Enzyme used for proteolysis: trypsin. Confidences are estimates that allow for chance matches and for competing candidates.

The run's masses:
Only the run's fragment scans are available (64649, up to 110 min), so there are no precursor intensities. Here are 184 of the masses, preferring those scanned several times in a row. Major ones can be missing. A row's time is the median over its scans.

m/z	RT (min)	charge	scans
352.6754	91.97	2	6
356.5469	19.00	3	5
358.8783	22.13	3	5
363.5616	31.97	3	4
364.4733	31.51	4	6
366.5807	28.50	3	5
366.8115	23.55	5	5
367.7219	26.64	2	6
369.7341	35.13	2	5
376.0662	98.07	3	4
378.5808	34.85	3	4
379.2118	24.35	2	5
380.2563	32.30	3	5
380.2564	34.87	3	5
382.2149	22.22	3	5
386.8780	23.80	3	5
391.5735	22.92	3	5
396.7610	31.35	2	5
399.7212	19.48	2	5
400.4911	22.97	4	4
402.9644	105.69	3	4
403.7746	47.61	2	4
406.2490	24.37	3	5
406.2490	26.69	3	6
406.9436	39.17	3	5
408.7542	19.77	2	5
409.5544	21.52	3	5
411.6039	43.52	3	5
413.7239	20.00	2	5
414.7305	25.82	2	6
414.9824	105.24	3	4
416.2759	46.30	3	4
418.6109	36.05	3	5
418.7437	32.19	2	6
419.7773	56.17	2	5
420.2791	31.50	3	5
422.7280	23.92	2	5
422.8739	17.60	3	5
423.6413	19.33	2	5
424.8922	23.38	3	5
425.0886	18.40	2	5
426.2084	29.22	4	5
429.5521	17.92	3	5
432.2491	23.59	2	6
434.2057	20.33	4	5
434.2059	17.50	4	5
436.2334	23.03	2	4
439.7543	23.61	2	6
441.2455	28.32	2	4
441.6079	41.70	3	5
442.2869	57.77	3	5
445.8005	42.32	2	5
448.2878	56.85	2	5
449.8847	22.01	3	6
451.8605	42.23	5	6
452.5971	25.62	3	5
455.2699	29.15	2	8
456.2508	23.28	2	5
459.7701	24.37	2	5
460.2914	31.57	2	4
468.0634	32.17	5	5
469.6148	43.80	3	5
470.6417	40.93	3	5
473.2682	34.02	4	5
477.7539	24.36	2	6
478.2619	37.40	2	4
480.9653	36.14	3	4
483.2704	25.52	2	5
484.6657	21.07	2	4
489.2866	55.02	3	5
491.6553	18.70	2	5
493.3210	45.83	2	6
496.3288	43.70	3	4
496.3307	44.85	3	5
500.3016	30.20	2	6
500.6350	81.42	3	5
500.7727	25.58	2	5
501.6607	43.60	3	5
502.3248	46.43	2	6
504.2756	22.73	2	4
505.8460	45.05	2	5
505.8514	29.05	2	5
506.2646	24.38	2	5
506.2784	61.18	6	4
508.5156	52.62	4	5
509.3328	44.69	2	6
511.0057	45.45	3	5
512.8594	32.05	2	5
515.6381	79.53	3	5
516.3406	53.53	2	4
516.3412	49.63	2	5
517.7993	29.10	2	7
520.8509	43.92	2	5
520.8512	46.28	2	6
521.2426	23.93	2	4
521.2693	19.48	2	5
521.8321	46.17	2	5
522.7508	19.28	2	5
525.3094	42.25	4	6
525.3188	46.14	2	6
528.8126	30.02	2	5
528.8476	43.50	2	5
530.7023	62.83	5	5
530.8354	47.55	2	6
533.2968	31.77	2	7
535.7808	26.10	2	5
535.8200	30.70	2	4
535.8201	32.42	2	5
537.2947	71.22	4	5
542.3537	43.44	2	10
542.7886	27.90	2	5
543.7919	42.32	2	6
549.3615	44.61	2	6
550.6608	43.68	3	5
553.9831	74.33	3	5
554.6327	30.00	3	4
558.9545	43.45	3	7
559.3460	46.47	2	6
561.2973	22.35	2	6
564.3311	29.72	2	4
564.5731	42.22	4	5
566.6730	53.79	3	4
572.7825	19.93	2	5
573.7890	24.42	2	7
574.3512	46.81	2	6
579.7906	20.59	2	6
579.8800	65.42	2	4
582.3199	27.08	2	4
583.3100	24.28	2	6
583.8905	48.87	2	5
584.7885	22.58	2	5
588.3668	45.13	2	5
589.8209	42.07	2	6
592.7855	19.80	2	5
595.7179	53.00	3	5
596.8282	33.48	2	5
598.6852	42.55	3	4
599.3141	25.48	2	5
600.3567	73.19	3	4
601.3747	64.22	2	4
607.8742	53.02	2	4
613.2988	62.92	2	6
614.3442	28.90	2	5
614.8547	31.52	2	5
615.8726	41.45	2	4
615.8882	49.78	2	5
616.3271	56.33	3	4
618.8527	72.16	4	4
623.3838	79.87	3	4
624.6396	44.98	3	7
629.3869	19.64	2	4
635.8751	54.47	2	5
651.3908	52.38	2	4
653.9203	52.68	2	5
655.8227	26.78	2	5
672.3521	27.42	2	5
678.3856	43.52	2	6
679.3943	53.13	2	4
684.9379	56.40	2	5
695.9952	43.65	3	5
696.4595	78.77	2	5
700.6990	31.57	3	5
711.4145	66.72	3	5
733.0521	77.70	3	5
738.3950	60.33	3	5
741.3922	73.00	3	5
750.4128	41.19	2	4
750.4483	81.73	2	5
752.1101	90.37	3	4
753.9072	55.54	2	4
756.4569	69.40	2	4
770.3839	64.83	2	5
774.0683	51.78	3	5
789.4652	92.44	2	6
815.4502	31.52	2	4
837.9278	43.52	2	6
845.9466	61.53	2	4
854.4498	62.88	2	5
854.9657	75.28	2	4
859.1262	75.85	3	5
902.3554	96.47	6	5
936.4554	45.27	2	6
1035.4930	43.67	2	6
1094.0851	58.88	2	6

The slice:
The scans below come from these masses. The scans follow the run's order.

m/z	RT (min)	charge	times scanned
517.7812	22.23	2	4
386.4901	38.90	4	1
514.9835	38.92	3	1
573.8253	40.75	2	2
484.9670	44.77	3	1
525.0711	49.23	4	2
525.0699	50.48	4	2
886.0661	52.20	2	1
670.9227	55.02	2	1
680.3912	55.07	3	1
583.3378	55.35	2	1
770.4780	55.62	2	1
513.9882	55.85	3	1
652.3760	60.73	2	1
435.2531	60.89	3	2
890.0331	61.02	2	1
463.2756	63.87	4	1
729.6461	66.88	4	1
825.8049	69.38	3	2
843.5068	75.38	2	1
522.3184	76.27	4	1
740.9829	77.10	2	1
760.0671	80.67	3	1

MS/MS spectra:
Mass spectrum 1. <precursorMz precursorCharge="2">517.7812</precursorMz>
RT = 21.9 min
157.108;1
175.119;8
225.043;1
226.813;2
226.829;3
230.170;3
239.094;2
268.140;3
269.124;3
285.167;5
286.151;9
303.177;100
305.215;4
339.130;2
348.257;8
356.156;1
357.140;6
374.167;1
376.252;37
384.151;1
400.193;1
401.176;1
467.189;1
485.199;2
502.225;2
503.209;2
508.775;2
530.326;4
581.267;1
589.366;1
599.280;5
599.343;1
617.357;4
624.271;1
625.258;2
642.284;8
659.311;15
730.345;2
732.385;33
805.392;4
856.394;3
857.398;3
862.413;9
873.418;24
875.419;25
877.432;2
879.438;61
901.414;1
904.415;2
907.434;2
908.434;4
Candidate: (tmtpro)-APGSDQR
Probability correct: 0.98
Fragment matches: y1-H2O (157.108), y1 (175.119), y2-H2O (285.167), y2-NH3 (286.151), y2 (303.177), intact tag (305.215), a1 (348.257), PGSD internal (357.140), b1 (376.252), y3-H2O (400.193), y3-NH3 (401.176), PGSDQ internal (485.199), precursor-H2O^2 (508.775), b3 (530.326), a4 (589.366), b4-H2O (599.343), b4 (617.357), y6-NH3 (642.284), y6 (659.311), b5 (732.385)

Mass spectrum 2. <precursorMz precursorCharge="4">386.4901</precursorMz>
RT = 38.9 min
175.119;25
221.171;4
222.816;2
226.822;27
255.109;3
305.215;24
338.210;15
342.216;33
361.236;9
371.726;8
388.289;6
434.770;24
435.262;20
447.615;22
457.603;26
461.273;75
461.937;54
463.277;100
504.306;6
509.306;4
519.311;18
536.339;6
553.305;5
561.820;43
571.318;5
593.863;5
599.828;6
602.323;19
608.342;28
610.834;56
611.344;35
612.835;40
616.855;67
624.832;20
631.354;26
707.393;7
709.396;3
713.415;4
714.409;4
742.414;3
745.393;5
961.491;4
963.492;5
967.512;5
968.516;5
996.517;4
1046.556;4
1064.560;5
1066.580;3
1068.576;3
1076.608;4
Candidate: (tmtpro)-VDRFNK(tmtpro)R
Probability correct: 0.90
Fragment matches: y1 (175.119), intact tag (305.215), b3^2 (338.210), y5^3 (342.216), y3^2 (361.236), y4^2 (434.770), y5-NH3^2 (504.306), b2 (519.311), y6-NH3^2 (561.820)

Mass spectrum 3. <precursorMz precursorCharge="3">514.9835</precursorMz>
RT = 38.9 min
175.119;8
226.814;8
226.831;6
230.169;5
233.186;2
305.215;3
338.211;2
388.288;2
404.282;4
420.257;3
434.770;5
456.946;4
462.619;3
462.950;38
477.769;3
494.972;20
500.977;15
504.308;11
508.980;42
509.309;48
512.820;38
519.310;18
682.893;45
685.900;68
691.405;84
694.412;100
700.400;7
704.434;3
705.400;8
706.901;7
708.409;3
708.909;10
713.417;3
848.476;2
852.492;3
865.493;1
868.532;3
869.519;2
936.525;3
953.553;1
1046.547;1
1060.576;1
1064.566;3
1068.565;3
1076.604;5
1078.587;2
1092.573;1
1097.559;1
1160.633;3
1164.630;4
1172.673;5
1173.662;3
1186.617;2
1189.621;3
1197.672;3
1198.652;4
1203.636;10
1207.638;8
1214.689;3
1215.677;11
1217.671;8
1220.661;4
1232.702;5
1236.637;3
The same neutral mass as scan 2, in a different charge state and at about the same time. The peaks in common include scan 2's b2, b3^2, y1 and y4^2.
Candidate: (tmtpro)-VDRFNK(tmtpro)R
Probability correct: 0.99
Fragment matches: y1 (175.119), intact tag (305.215), b3^2 (338.211), b1 (404.282), y4^2 (434.770), y5-NH3^2 (504.308), precursor-H2O^3 (508.980), precursor-NH3^3 (509.309), y5^2 (512.820), b2 (519.310), y3-NH3 (704.434), y4 (868.532), b5 (936.525)

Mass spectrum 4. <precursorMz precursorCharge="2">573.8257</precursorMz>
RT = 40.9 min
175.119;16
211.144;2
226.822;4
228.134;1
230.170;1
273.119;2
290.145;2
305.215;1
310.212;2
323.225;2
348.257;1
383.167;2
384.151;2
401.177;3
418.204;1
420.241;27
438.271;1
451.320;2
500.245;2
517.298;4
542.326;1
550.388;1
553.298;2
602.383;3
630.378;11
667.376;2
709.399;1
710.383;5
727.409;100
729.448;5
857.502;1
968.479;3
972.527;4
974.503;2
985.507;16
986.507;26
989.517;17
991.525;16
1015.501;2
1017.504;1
Candidate: (tmtpro)-DPIVQDR
Probability correct: 0.99
Fragment matches: y1 (175.119), PI internal (211.144), VQ internal (228.134), y2-NH3 (273.119), y2 (290.145), intact tag (305.215), PIV internal (310.212), y3-NH3 (401.177), y3 (418.204), b1 (420.241), PIVQ internal (438.271), y4-NH3 (500.245), b2 (517.298), PIVQD internal (553.298), a3 (602.383), b3 (630.378), y6-H2O (709.399), y6-NH3 (710.383), y6 (727.409), b4 (729.448), b5 (857.502), b6 (972.527)

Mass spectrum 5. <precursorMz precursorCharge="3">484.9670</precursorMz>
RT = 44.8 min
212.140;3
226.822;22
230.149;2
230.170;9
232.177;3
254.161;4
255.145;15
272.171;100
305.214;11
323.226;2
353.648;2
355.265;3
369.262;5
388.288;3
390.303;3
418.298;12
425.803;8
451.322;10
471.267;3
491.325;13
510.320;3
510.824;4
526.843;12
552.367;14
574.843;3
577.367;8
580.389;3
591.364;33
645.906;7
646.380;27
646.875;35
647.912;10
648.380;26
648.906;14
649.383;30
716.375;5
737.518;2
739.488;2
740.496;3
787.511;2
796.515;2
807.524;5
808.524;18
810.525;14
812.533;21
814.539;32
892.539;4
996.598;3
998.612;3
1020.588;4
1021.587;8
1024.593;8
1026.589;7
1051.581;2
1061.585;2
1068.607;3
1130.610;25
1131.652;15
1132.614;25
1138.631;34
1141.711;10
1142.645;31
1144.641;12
Candidate: (tmtpro)-K(tmtpro)IMAEPR
Probability correct: 0.65
Other contenders: another sequence or form [0.35]
Fragment matches: y2-H2O (254.161), y2-NH3 (255.145), y2 (272.171), intact tag (305.214), b1^2 (369.262), b2^2 (425.803), b3^2 (491.325), b4^2 (526.843), b5^2 (591.364), y6 (716.375), b1 (737.518)

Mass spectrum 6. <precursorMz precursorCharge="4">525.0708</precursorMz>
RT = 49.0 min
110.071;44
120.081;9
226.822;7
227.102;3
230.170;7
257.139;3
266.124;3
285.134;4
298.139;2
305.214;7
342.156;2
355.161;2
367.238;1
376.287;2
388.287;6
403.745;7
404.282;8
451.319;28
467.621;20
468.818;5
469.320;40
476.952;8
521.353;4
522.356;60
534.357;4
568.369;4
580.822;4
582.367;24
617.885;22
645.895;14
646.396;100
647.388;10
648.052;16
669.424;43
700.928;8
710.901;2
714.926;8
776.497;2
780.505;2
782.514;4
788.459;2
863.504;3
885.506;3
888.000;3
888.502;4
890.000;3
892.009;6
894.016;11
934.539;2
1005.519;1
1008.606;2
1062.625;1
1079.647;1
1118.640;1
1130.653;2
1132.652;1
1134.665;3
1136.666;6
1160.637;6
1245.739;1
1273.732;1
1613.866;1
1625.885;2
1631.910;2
Candidate: (tmtpro)-VTK(tmtpro)PEAGHFAK(tmtpro)
Probability correct: 0.99
Fragment matches: immonium H (110.071), immonium F (120.081), PE internal (227.102), HF-CO internal (257.139), AGH internal (266.124), HF internal (285.134), PEA internal (298.139), intact tag (305.214), GHF internal (342.156), PEAG internal (355.161), a1 (376.287), y4^2 (403.745), b1 (404.282), y1 (451.319), b3^2 (469.320), b8^3 (476.952), y2 (522.356), TK(tmtpro) internal (534.357), y8^2 (580.822), b5^2 (582.367), b6^2 (617.885), b7^2 (646.396), y3 (669.424), b8^2 (714.926), b9^2 (788.459), y5 (863.504), y6 (934.539), y8 (1160.637)

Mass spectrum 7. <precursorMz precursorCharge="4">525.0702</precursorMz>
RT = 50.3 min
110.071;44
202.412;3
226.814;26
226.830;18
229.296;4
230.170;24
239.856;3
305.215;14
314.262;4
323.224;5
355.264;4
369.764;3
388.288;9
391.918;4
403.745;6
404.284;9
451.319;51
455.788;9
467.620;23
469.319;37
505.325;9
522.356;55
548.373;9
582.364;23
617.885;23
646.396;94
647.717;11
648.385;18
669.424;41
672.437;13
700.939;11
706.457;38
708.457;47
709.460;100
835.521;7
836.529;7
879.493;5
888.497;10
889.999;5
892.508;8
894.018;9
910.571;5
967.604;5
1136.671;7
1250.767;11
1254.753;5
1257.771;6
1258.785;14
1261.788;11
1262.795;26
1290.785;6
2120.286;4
Same precursor as scan 6. Recurring here: scan 6's b3^2, b5^2, b6^2, b7^2, y1, y2, y3 and y4^2.
Candidate: (tmtpro)-VTK(tmtpro)PEAGHFAK(tmtpro)
Probability correct: 0.99
Fragment matches: immonium H (110.071), intact tag (305.215), y4^2 (403.745), b1 (404.284), y1 (451.319), b3^2 (469.319), b2 (505.325), y2 (522.356), b5^2 (582.364), b6^2 (617.885), b7^2 (646.396), y3 (669.424)

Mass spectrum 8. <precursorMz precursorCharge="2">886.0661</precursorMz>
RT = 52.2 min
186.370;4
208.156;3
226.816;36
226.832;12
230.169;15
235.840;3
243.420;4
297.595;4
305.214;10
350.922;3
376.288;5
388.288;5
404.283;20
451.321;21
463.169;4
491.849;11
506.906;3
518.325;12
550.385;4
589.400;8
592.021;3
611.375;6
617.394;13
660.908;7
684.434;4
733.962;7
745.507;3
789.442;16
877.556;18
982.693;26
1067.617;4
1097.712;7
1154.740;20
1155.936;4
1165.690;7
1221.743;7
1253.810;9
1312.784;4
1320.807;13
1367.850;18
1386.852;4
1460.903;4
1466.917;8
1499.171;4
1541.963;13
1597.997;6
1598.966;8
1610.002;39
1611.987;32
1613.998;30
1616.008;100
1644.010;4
Candidate: (tmtpro)-VNVGDK(tmtpro)VK(tmtpro)
Probability correct: 0.99
Fragment matches: intact tag (305.214), a1 (376.288), b1 (404.283), y1 (451.321), b2 (518.325), y2 (550.385), a3 (589.400), b6^2 (611.375), b3 (617.394), b7^2 (660.908), y7^2 (684.434), b5 (789.442), precursor-NH3^2 (877.556), y3 (982.693), y4 (1097.712), y5 (1154.740), b6 (1221.743), y6 (1253.810), b7 (1320.807), y7 (1367.850)

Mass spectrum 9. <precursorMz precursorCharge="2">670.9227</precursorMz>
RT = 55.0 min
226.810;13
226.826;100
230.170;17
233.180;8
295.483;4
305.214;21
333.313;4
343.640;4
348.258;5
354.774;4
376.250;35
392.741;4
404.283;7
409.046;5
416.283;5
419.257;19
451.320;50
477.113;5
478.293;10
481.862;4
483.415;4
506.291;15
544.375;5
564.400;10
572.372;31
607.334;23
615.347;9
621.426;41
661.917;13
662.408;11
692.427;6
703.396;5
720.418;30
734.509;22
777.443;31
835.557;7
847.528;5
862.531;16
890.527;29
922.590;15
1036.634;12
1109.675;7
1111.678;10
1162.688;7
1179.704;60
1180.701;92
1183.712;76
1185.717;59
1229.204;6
Candidate: (tmtpro)-NSTLGLK(tmtpro)
Probability correct: 0.99
Fragment matches: intact tag (305.214), b1 (419.257), y1 (451.320), a2 (478.293), b2 (506.291), y2 (564.400), b3 (607.334), y3 (621.426), precursor-H2O^2 (661.917), precursor-NH3^2 (662.408), a4 (692.427), b4-NH3 (703.396), b4 (720.418), y4 (734.509), b5 (777.443), y5 (835.557), a6 (862.531), b6 (890.527), y6 (922.590)

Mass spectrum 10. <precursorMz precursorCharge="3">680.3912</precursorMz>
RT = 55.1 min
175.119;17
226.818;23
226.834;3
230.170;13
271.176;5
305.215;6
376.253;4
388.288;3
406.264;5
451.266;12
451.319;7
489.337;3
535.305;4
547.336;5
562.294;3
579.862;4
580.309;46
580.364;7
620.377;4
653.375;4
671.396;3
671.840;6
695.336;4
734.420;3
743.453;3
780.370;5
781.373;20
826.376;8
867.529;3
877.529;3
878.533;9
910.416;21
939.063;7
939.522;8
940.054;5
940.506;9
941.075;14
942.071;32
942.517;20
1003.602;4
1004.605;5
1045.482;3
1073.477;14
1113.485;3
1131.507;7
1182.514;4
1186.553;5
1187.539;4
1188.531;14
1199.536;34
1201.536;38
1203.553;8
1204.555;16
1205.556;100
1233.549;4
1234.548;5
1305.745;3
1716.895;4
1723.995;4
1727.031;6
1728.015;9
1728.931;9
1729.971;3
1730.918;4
Candidate: (tmtpro)-ALMNPDK(tmtpro)VSQATR
Probability correct: 0.90
Fragment matches: y1 (175.119), intact tag (305.215), b1 (376.253), b2 (489.337), y7^2 (547.336), y5 (562.294), b3 (620.377), y9^2 (653.375), b4 (734.420), y9 (1305.745)
Likely interfering peptide: (tmtpro)-TEMDEYIR/2 at m/z 680.84, with y3 (451.266), b2 (535.305), y4 (580.309), y5 (695.336), b4 (781.373), y6 (826.376), b5 (910.416), b6 (1073.477)

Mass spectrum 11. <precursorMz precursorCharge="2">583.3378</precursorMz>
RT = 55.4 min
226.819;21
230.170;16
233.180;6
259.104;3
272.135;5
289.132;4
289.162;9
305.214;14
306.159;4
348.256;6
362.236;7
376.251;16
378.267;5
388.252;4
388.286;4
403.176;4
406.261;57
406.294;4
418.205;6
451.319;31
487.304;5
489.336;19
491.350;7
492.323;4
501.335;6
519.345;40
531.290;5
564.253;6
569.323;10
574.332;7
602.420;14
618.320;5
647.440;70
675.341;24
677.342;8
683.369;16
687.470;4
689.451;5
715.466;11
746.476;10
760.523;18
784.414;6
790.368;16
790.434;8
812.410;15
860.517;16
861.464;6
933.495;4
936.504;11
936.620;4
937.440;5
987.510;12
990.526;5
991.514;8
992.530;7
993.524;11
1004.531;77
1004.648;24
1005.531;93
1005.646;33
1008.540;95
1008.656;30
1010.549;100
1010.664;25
Candidate: (tmtpro)-ALLSGNMR
Probability correct: 0.90
Fragment matches: y2-NH3 (289.132), intact tag (305.214), y2 (306.159), a1 (348.256), b1 (376.251), y3-NH3 (403.176), b2 (489.336), y5 (564.253), precursor-H2O^2 (574.332), b3 (602.420), y6 (677.342), b4 (689.451), b5 (746.476), y7 (790.434), b6 (860.517)
Likely interfering peptide: (tmtpro)-TYNEFDGSLENR/3 at m/z 583.62, with y2 (289.162), y3 (418.205), y4 (531.290), b2 (569.323), y5 (618.320), y6 (675.341), b3 (683.369), y7 (790.368), b4 (812.410), y8 (937.440)

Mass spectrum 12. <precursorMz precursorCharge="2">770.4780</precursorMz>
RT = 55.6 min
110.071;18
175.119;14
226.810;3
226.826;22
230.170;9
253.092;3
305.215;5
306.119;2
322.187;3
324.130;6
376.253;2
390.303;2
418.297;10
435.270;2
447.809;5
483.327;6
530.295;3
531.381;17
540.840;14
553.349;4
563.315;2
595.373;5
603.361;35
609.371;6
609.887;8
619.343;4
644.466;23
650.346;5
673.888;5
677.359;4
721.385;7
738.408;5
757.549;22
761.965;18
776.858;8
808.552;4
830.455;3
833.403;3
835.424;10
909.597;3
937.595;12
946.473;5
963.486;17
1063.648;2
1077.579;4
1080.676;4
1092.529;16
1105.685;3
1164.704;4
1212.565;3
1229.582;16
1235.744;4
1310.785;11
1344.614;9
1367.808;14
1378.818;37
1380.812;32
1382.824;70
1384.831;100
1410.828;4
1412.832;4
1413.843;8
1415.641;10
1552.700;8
Candidate: (tmtpro)-AK(tmtpro)EPALFR
Probability correct: 0.99
Fragment matches: y1 (175.119), intact tag (305.215), y2 (322.187), b1 (376.253), y3 (435.270), b5^2 (553.349), y5 (603.361), b6^2 (609.887), precursor-NH3^2 (761.965), b2 (808.552), a3 (909.597), b3 (937.595), b5 (1105.685), y7 (1164.704)
Likely interfering peptide: (tmtpro)-ILILHADHEQNASTSTVR/3 at m/z 770.42, with b2 (531.381), y5 (563.315), b3 (644.466), y6 (650.346), y7 (721.385), b4 (757.549), y8 (835.424), y9 (963.486), b7 (1080.676), y10 (1092.529), y11 (1229.582), y12 (1344.614), y13 (1415.641), y14 (1552.700)

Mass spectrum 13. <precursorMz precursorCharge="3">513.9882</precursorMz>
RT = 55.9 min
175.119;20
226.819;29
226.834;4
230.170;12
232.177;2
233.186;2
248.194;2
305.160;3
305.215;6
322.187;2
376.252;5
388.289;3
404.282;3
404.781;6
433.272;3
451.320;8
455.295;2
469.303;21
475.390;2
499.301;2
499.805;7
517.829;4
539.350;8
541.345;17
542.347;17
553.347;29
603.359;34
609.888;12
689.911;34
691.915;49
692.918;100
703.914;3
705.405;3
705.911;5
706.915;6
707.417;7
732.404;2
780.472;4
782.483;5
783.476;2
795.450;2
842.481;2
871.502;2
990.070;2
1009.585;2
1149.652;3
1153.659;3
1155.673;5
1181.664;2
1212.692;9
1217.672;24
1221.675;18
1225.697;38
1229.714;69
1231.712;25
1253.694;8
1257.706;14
The same neutral mass as scan 12, at another charge and at about the same time. Shared peaks include scan 12's b1, b5^2, b6^2, y1, y2 and y5.
Candidate: (tmtpro)-AK(tmtpro)EPALFR
Probability correct: 0.99
Fragment matches: y1 (175.119), y2-NH3 (305.160), intact tag (305.215), y2 (322.187), b1 (376.252), b2^2 (404.781), b3^2 (469.303), b4^2 (517.829), b5^2 (553.347), y5 (603.359), b6^2 (609.888), y6 (732.404)

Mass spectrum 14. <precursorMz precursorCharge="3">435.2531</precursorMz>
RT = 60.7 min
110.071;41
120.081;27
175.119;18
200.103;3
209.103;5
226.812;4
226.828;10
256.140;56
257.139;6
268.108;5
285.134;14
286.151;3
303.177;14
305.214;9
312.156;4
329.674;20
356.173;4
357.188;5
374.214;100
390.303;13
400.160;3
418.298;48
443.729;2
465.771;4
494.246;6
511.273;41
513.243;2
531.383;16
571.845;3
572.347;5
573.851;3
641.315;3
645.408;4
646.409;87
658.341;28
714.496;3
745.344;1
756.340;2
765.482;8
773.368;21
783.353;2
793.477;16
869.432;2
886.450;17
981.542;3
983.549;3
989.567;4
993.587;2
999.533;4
Candidate: (tmtpro)-LLDFHAQR
Probability correct: 0.99
Fragment matches: immonium H (110.071), immonium F (120.081), y1 (175.119), AQ internal (200.103), HA internal (209.103), y4^2 (256.140), FH-CO internal (257.139), FH internal (285.134), y2-NH3 (286.151), y2 (303.177), intact tag (305.214), y5^2 (329.674), FHA internal (356.173), y3-NH3 (357.188), y3 (374.214), a1 (390.303), DFH internal (400.160), b1 (418.298), y7^2 (443.729), b5^2 (465.771), y4-NH3 (494.246), y4 (511.273), LDFH internal (513.243), b2 (531.383), y5-NH3 (641.315), b3 (646.409), y5 (658.341), y6-NH3 (756.340), a4 (765.482), y6 (773.368), b4 (793.477), y7-NH3 (869.432), y7 (886.450)

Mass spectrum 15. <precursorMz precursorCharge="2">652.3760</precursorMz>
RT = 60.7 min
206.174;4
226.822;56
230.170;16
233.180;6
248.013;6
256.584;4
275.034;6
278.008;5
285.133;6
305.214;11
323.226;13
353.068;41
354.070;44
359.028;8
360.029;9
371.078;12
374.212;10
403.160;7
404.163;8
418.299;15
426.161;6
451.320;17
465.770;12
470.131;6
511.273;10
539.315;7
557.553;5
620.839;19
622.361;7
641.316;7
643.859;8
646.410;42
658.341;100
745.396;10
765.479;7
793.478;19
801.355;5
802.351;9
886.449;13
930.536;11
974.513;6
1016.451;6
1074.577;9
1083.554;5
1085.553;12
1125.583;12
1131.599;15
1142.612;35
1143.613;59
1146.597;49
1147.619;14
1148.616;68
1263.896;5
Same neutral mass as scan 14, at another charge and at about the same time. Recurring here: that scan's b1, b3, b4, b5^2, y3, y4, y5 and y7.
Candidate: (tmtpro)-LLDFHAQR
Probability correct: 0.90
Fragment matches: intact tag (305.214), y3 (374.212), b1 (418.299), b5^2 (465.770), y4 (511.273), y5-NH3 (641.316), precursor-NH3^2 (643.859), b3 (646.410), y5 (658.341), a4 (765.479), b4 (793.478), y7 (886.449), b5 (930.536)

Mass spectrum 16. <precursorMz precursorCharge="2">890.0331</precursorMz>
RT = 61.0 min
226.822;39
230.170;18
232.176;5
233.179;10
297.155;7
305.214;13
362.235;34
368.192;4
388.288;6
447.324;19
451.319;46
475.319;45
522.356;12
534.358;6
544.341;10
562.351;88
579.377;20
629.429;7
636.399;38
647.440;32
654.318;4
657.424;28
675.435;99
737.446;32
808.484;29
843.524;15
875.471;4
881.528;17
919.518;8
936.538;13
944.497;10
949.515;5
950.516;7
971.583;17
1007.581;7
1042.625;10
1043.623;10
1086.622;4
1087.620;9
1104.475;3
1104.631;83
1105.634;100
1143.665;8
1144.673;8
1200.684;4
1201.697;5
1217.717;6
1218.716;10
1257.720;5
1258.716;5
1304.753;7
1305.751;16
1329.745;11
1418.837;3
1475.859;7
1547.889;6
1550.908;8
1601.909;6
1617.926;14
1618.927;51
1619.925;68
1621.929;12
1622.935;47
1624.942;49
Candidate: (tmtpro)-GISLPAQATGGAK(tmtpro)
Probability correct: 0.99
Fragment matches: PAQ internal (297.155), intact tag (305.214), b1 (362.235), PAQA internal (368.192), a2 (447.324), y1 (451.319), b2 (475.319), y2 (522.356), a3 (534.358), b3-H2O (544.341), b3 (562.351), y3 (579.377), y4 (636.399), a4 (647.440), b4-H2O (657.424), b4 (675.435), y5 (737.446), y6 (808.484), b6 (843.524), precursor-NH3^2 (881.528), y7-NH3 (919.518), y7 (936.538), b7 (971.583), y8 (1007.581), b8 (1042.625), b8 M+1 (1043.623), y9-H2O (1086.622), y9 (1104.631), y9 M+1 (1105.634), b9 (1143.665), b9 M+1 (1144.673), b10 (1200.684), b10 M+1 (1201.697), y10 (1217.717), b11 (1257.720), b11 M+1 (1258.716), y11 (1304.753)

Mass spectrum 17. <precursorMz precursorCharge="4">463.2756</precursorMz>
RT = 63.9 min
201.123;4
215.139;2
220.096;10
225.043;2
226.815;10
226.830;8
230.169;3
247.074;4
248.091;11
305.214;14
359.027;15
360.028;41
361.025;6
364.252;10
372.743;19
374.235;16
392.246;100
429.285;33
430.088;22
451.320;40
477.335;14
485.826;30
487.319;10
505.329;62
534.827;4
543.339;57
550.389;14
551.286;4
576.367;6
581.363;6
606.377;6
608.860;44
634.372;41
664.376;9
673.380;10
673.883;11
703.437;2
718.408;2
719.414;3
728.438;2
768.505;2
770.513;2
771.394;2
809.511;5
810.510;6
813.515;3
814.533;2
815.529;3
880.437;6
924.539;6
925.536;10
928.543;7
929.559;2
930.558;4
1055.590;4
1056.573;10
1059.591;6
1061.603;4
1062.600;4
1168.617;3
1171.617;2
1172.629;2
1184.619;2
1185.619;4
Candidate: (tmtpro)-SLEMDILHK(tmtpro)R
Probability correct: 0.99
Fragment matches: MD internal (247.074), intact tag (305.214), a1 (364.252), y3^2 (372.743), b1 (392.246), y4^2 (429.285), a2 (477.335), y5^2 (485.826), b2-H2O (487.319), b2 (505.329), y6-NH3^2 (534.827), y6^2 (543.339), a3 (606.377), y7^2 (608.860), b3 (634.372), y8-H2O^2 (664.376), y8^2 (673.380), y8^2 M+1 (673.883), b5 (880.437), precursor^2 (925.536)

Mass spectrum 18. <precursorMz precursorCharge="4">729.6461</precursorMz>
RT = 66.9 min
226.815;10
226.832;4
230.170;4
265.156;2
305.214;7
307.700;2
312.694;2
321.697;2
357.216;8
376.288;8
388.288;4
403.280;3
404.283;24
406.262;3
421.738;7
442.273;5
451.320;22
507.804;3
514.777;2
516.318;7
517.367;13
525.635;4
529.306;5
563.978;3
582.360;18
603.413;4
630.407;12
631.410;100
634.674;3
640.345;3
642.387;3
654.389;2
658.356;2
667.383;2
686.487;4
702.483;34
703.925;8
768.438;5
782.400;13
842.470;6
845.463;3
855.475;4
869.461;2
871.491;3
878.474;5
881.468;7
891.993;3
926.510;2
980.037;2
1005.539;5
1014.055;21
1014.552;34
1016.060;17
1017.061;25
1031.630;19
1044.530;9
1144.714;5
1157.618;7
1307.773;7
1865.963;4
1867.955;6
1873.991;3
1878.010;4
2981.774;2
Candidate: (tmtpro)-HSIAEWNK(tmtpro)DQTAASWMK(tmtpro)
Probability correct: 0.99
Fragment matches: b2^2 (265.156), intact tag (305.214), b3-H2O^2 (312.694), b3^2 (321.697), b4^2 (357.216), b5^2 (421.738), b1 (442.273), y1 (451.320), b6^2 (514.777), b8^3 (525.635), b2 (529.306), b9^3 (563.978), y2 (582.360), b11^3 (640.345), b3 (642.387), y3 (768.438), b5 (842.470), b9^2 (845.463), y4 (855.475), y5 (926.510)
Likely interfering peptide: (tmtpro)-TFNDVYIPNVNRK(tmtpro)/3 at m/z 730.08, with b4 (782.400), b5 (881.468), y6 (1031.630), b6 (1044.530), y7 (1144.714), b7 (1157.618), y8 (1307.773)

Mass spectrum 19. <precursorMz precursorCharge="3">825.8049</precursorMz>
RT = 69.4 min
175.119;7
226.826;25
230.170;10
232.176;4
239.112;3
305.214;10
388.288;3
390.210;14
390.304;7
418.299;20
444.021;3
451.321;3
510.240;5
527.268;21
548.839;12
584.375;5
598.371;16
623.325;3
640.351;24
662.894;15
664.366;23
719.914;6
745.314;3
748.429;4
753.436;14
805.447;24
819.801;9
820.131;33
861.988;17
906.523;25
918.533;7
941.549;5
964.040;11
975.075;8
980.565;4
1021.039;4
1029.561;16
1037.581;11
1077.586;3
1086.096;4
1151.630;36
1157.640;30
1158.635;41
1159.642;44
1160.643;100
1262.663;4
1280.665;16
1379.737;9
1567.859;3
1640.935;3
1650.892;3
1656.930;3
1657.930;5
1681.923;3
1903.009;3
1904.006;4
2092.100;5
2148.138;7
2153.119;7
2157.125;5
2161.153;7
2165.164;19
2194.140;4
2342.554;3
Candidate: (tmtpro)-LMDK(tmtpro)VENGNIILHTNR
Probability correct: 0.99
Fragment matches: y1 (175.119), HT internal (239.112), intact tag (305.214), y3 (390.210), a1 (390.304), b1 (418.299), y4-NH3 (510.240), y4 (527.268), b4^2 (548.839), b5^2 (598.371), y5-NH3 (623.325), y5 (640.351), b6^2 (662.894), b3 (664.366), b7^2 (719.914), b8^2 (748.429), y6 (753.436), b9^2 (805.447), precursor-H2O^3 (819.801), precursor-NH3^3 (820.131), b10^2 (861.988), y13^2 (906.523), b11^2 (918.533), y14^2 (964.040), b12^2 (975.075), y8 (980.565), y15-NH3^2 (1021.039), y15^2 (1029.561), y9 (1037.581), y10 (1151.630), y11-H2O (1262.663), y11 (1280.665), y12 (1379.737)

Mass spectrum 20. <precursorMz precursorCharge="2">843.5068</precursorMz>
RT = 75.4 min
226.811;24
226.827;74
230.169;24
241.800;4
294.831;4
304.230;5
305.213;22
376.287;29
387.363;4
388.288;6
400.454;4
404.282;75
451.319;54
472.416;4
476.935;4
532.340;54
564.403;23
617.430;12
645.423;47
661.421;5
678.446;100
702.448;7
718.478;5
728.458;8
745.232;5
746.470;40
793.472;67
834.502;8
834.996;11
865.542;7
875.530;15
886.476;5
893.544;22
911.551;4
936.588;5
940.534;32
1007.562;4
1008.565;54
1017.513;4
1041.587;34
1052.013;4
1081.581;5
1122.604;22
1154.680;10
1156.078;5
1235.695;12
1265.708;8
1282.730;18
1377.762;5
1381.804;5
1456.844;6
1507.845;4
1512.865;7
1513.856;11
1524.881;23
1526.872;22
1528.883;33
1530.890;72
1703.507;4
Candidate: (tmtpro)-VQLTFN(deam)NLK(tmtpro)
Probability correct: 0.90
Other contenders: (tmtpro)-VQITFN(deam)NLK(tmtpro) [0.05]
The I/L forms fit the peaks equally well.
Fragment matches, assuming the first: intact tag (305.213), a1 (376.287), b1 (404.282), y1 (451.319), b2 (532.340), y2 (564.403), a3 (617.430), b3 (645.423), y3-NH3 (661.421), y3 (678.446), a4 (718.478), b4-H2O (728.458), b4 (746.470), y4 (793.472), precursor-H2O^2 (834.502), precursor-NH3^2 (834.996), a5 (865.542), b5-H2O (875.530), b5 (893.544), y5 (940.534), b6 (1008.565), y6 (1041.587), b7 (1122.604), y7 (1154.680), b8 (1235.695), y8-NH3 (1265.708), y8 (1282.730)

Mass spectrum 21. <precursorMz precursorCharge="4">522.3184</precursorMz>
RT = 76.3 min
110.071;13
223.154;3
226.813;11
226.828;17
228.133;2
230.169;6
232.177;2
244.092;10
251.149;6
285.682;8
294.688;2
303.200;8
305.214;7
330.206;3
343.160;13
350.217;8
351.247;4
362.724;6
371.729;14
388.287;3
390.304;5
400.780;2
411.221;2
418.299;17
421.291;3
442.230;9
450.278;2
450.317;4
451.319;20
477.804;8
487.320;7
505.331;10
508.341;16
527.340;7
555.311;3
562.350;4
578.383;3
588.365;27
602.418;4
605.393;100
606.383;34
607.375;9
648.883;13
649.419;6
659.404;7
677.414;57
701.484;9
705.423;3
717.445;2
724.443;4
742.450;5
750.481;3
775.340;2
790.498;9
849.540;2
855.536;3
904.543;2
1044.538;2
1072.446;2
Candidate: (tmtpro)-ISTAINEVVLHPGK(tmtpro)
Probability correct: 0.99
Fragment matches: immonium H (110.071), LH-CO internal (223.154), IN internal (228.133), NE internal (244.092), LH internal (251.149), y3-NH3^2 (294.688), y3^2 (303.200), intact tag (305.214), NEV internal (343.160), VLH internal (350.217), y4^2 (371.729), a1 (390.304), b1 (418.299), NEVV internal (442.230), y1 (451.319), y6^2 (477.804), b2-H2O (487.320), b2 (505.331), y2 (508.341), y7^2 (527.340), a3 (578.383), b3-H2O (588.365), y3 (605.393), b3 (606.383), y9^2 (648.883), a4 (649.419), b4-H2O (659.404), b4 (677.414), y10^2 (705.423), y4-H2O (724.443), y4 (742.450), b5 (790.498), y5 (855.536), b6 (904.543)

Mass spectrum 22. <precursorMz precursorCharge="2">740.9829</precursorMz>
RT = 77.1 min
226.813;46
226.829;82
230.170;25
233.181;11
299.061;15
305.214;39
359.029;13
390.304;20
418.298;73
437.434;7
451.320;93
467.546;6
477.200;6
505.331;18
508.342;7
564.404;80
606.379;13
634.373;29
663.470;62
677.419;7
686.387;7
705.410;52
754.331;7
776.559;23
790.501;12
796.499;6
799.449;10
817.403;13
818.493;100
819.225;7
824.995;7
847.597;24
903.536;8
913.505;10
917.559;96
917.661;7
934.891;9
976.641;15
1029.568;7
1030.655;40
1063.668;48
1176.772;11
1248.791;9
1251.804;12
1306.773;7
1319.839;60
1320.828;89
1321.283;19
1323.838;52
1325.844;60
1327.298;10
Candidate: (tmtpro)-ISEALVLK(tmtpro)
Probability correct: 0.99
Fragment matches: intact tag (305.214), a1 (390.304), b1 (418.298), y1 (451.320), b2 (505.331), y2 (564.404), a3 (606.379), b3 (634.373), y3 (663.470), a4 (677.419), b4 (705.410), y4 (776.559), a5 (790.501), b5 (818.493), y5 (847.597), b6 (917.559), y6 (976.641), b7 (1030.655), y7 (1063.668)

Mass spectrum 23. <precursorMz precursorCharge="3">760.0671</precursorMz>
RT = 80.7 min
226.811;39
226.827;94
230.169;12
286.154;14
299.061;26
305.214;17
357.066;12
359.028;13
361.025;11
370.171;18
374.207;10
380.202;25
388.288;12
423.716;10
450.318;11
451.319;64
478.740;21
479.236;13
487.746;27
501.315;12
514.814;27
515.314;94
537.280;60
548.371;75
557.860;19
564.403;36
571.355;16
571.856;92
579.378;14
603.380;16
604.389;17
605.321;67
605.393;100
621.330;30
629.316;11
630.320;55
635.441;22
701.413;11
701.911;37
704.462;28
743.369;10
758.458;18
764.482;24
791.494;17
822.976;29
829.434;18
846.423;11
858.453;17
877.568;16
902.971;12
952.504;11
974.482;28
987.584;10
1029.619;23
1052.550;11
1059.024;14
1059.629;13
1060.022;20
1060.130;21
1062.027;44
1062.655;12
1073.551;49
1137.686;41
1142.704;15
Candidate: (tmtpro)-EEPLEILREEDFVAER
Probability correct: 0.90
Fragment matches: y2-H2O (286.154), intact tag (305.214), y5 (621.330), b11^2 (829.434), y14^2 (858.453), b12^2 (902.971), b13^2 (952.504), b15^2 (1052.550)
Likely interfering peptide: (tmtpro)-K(tmtpro)YEIPYIEAIK(tmtpro)/3 at m/z 760.46, with y1 (451.319), y2 (564.403), y3 (635.441), y4 (764.482), y5 (877.568), b3 (1029.619), y7 (1137.686), b4 (1142.704)

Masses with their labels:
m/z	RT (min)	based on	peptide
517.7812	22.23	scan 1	(tmtpro)-APGSDQR
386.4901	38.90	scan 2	(tmtpro)-VDRFNK(tmtpro)R
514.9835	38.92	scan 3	(tmtpro)-VDRFNK(tmtpro)R
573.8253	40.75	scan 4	(tmtpro)-DPIVQDR
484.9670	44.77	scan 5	(tmtpro)-K(tmtpro)IMAEPR (uncertain)
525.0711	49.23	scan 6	(tmtpro)-VTK(tmtpro)PEAGHFAK(tmtpro)
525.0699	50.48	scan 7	(tmtpro)-VTK(tmtpro)PEAGHFAK(tmtpro)
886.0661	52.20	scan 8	(tmtpro)-VNVGDK(tmtpro)VK(tmtpro)
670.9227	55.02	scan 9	(tmtpro)-NSTLGLK(tmtpro)
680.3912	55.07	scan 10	(tmtpro)-ALMNPDK(tmtpro)VSQATR
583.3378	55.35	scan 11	(tmtpro)-ALLSGNMR
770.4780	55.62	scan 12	(tmtpro)-AK(tmtpro)EPALFR
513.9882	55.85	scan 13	(tmtpro)-AK(tmtpro)EPALFR
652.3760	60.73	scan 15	(tmtpro)-LLDFHAQR
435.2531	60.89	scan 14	(tmtpro)-LLDFHAQR
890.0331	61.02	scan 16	(tmtpro)-GISLPAQATGGAK(tmtpro)
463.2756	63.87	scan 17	(tmtpro)-SLEMDILHK(tmtpro)R
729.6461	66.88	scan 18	(tmtpro)-HSIAEWNK(tmtpro)DQTAASWMK(tmtpro)
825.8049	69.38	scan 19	(tmtpro)-LMDK(tmtpro)VENGNIILHTNR
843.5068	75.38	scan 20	(tmtpro)-VQLTFN(deam)NLK(tmtpro)
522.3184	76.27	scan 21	(tmtpro)-ISTAINEVVLHPGK(tmtpro)
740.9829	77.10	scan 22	(tmtpro)-ISEALVLK(tmtpro)
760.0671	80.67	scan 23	(tmtpro)-EEPLEILREEDFVAER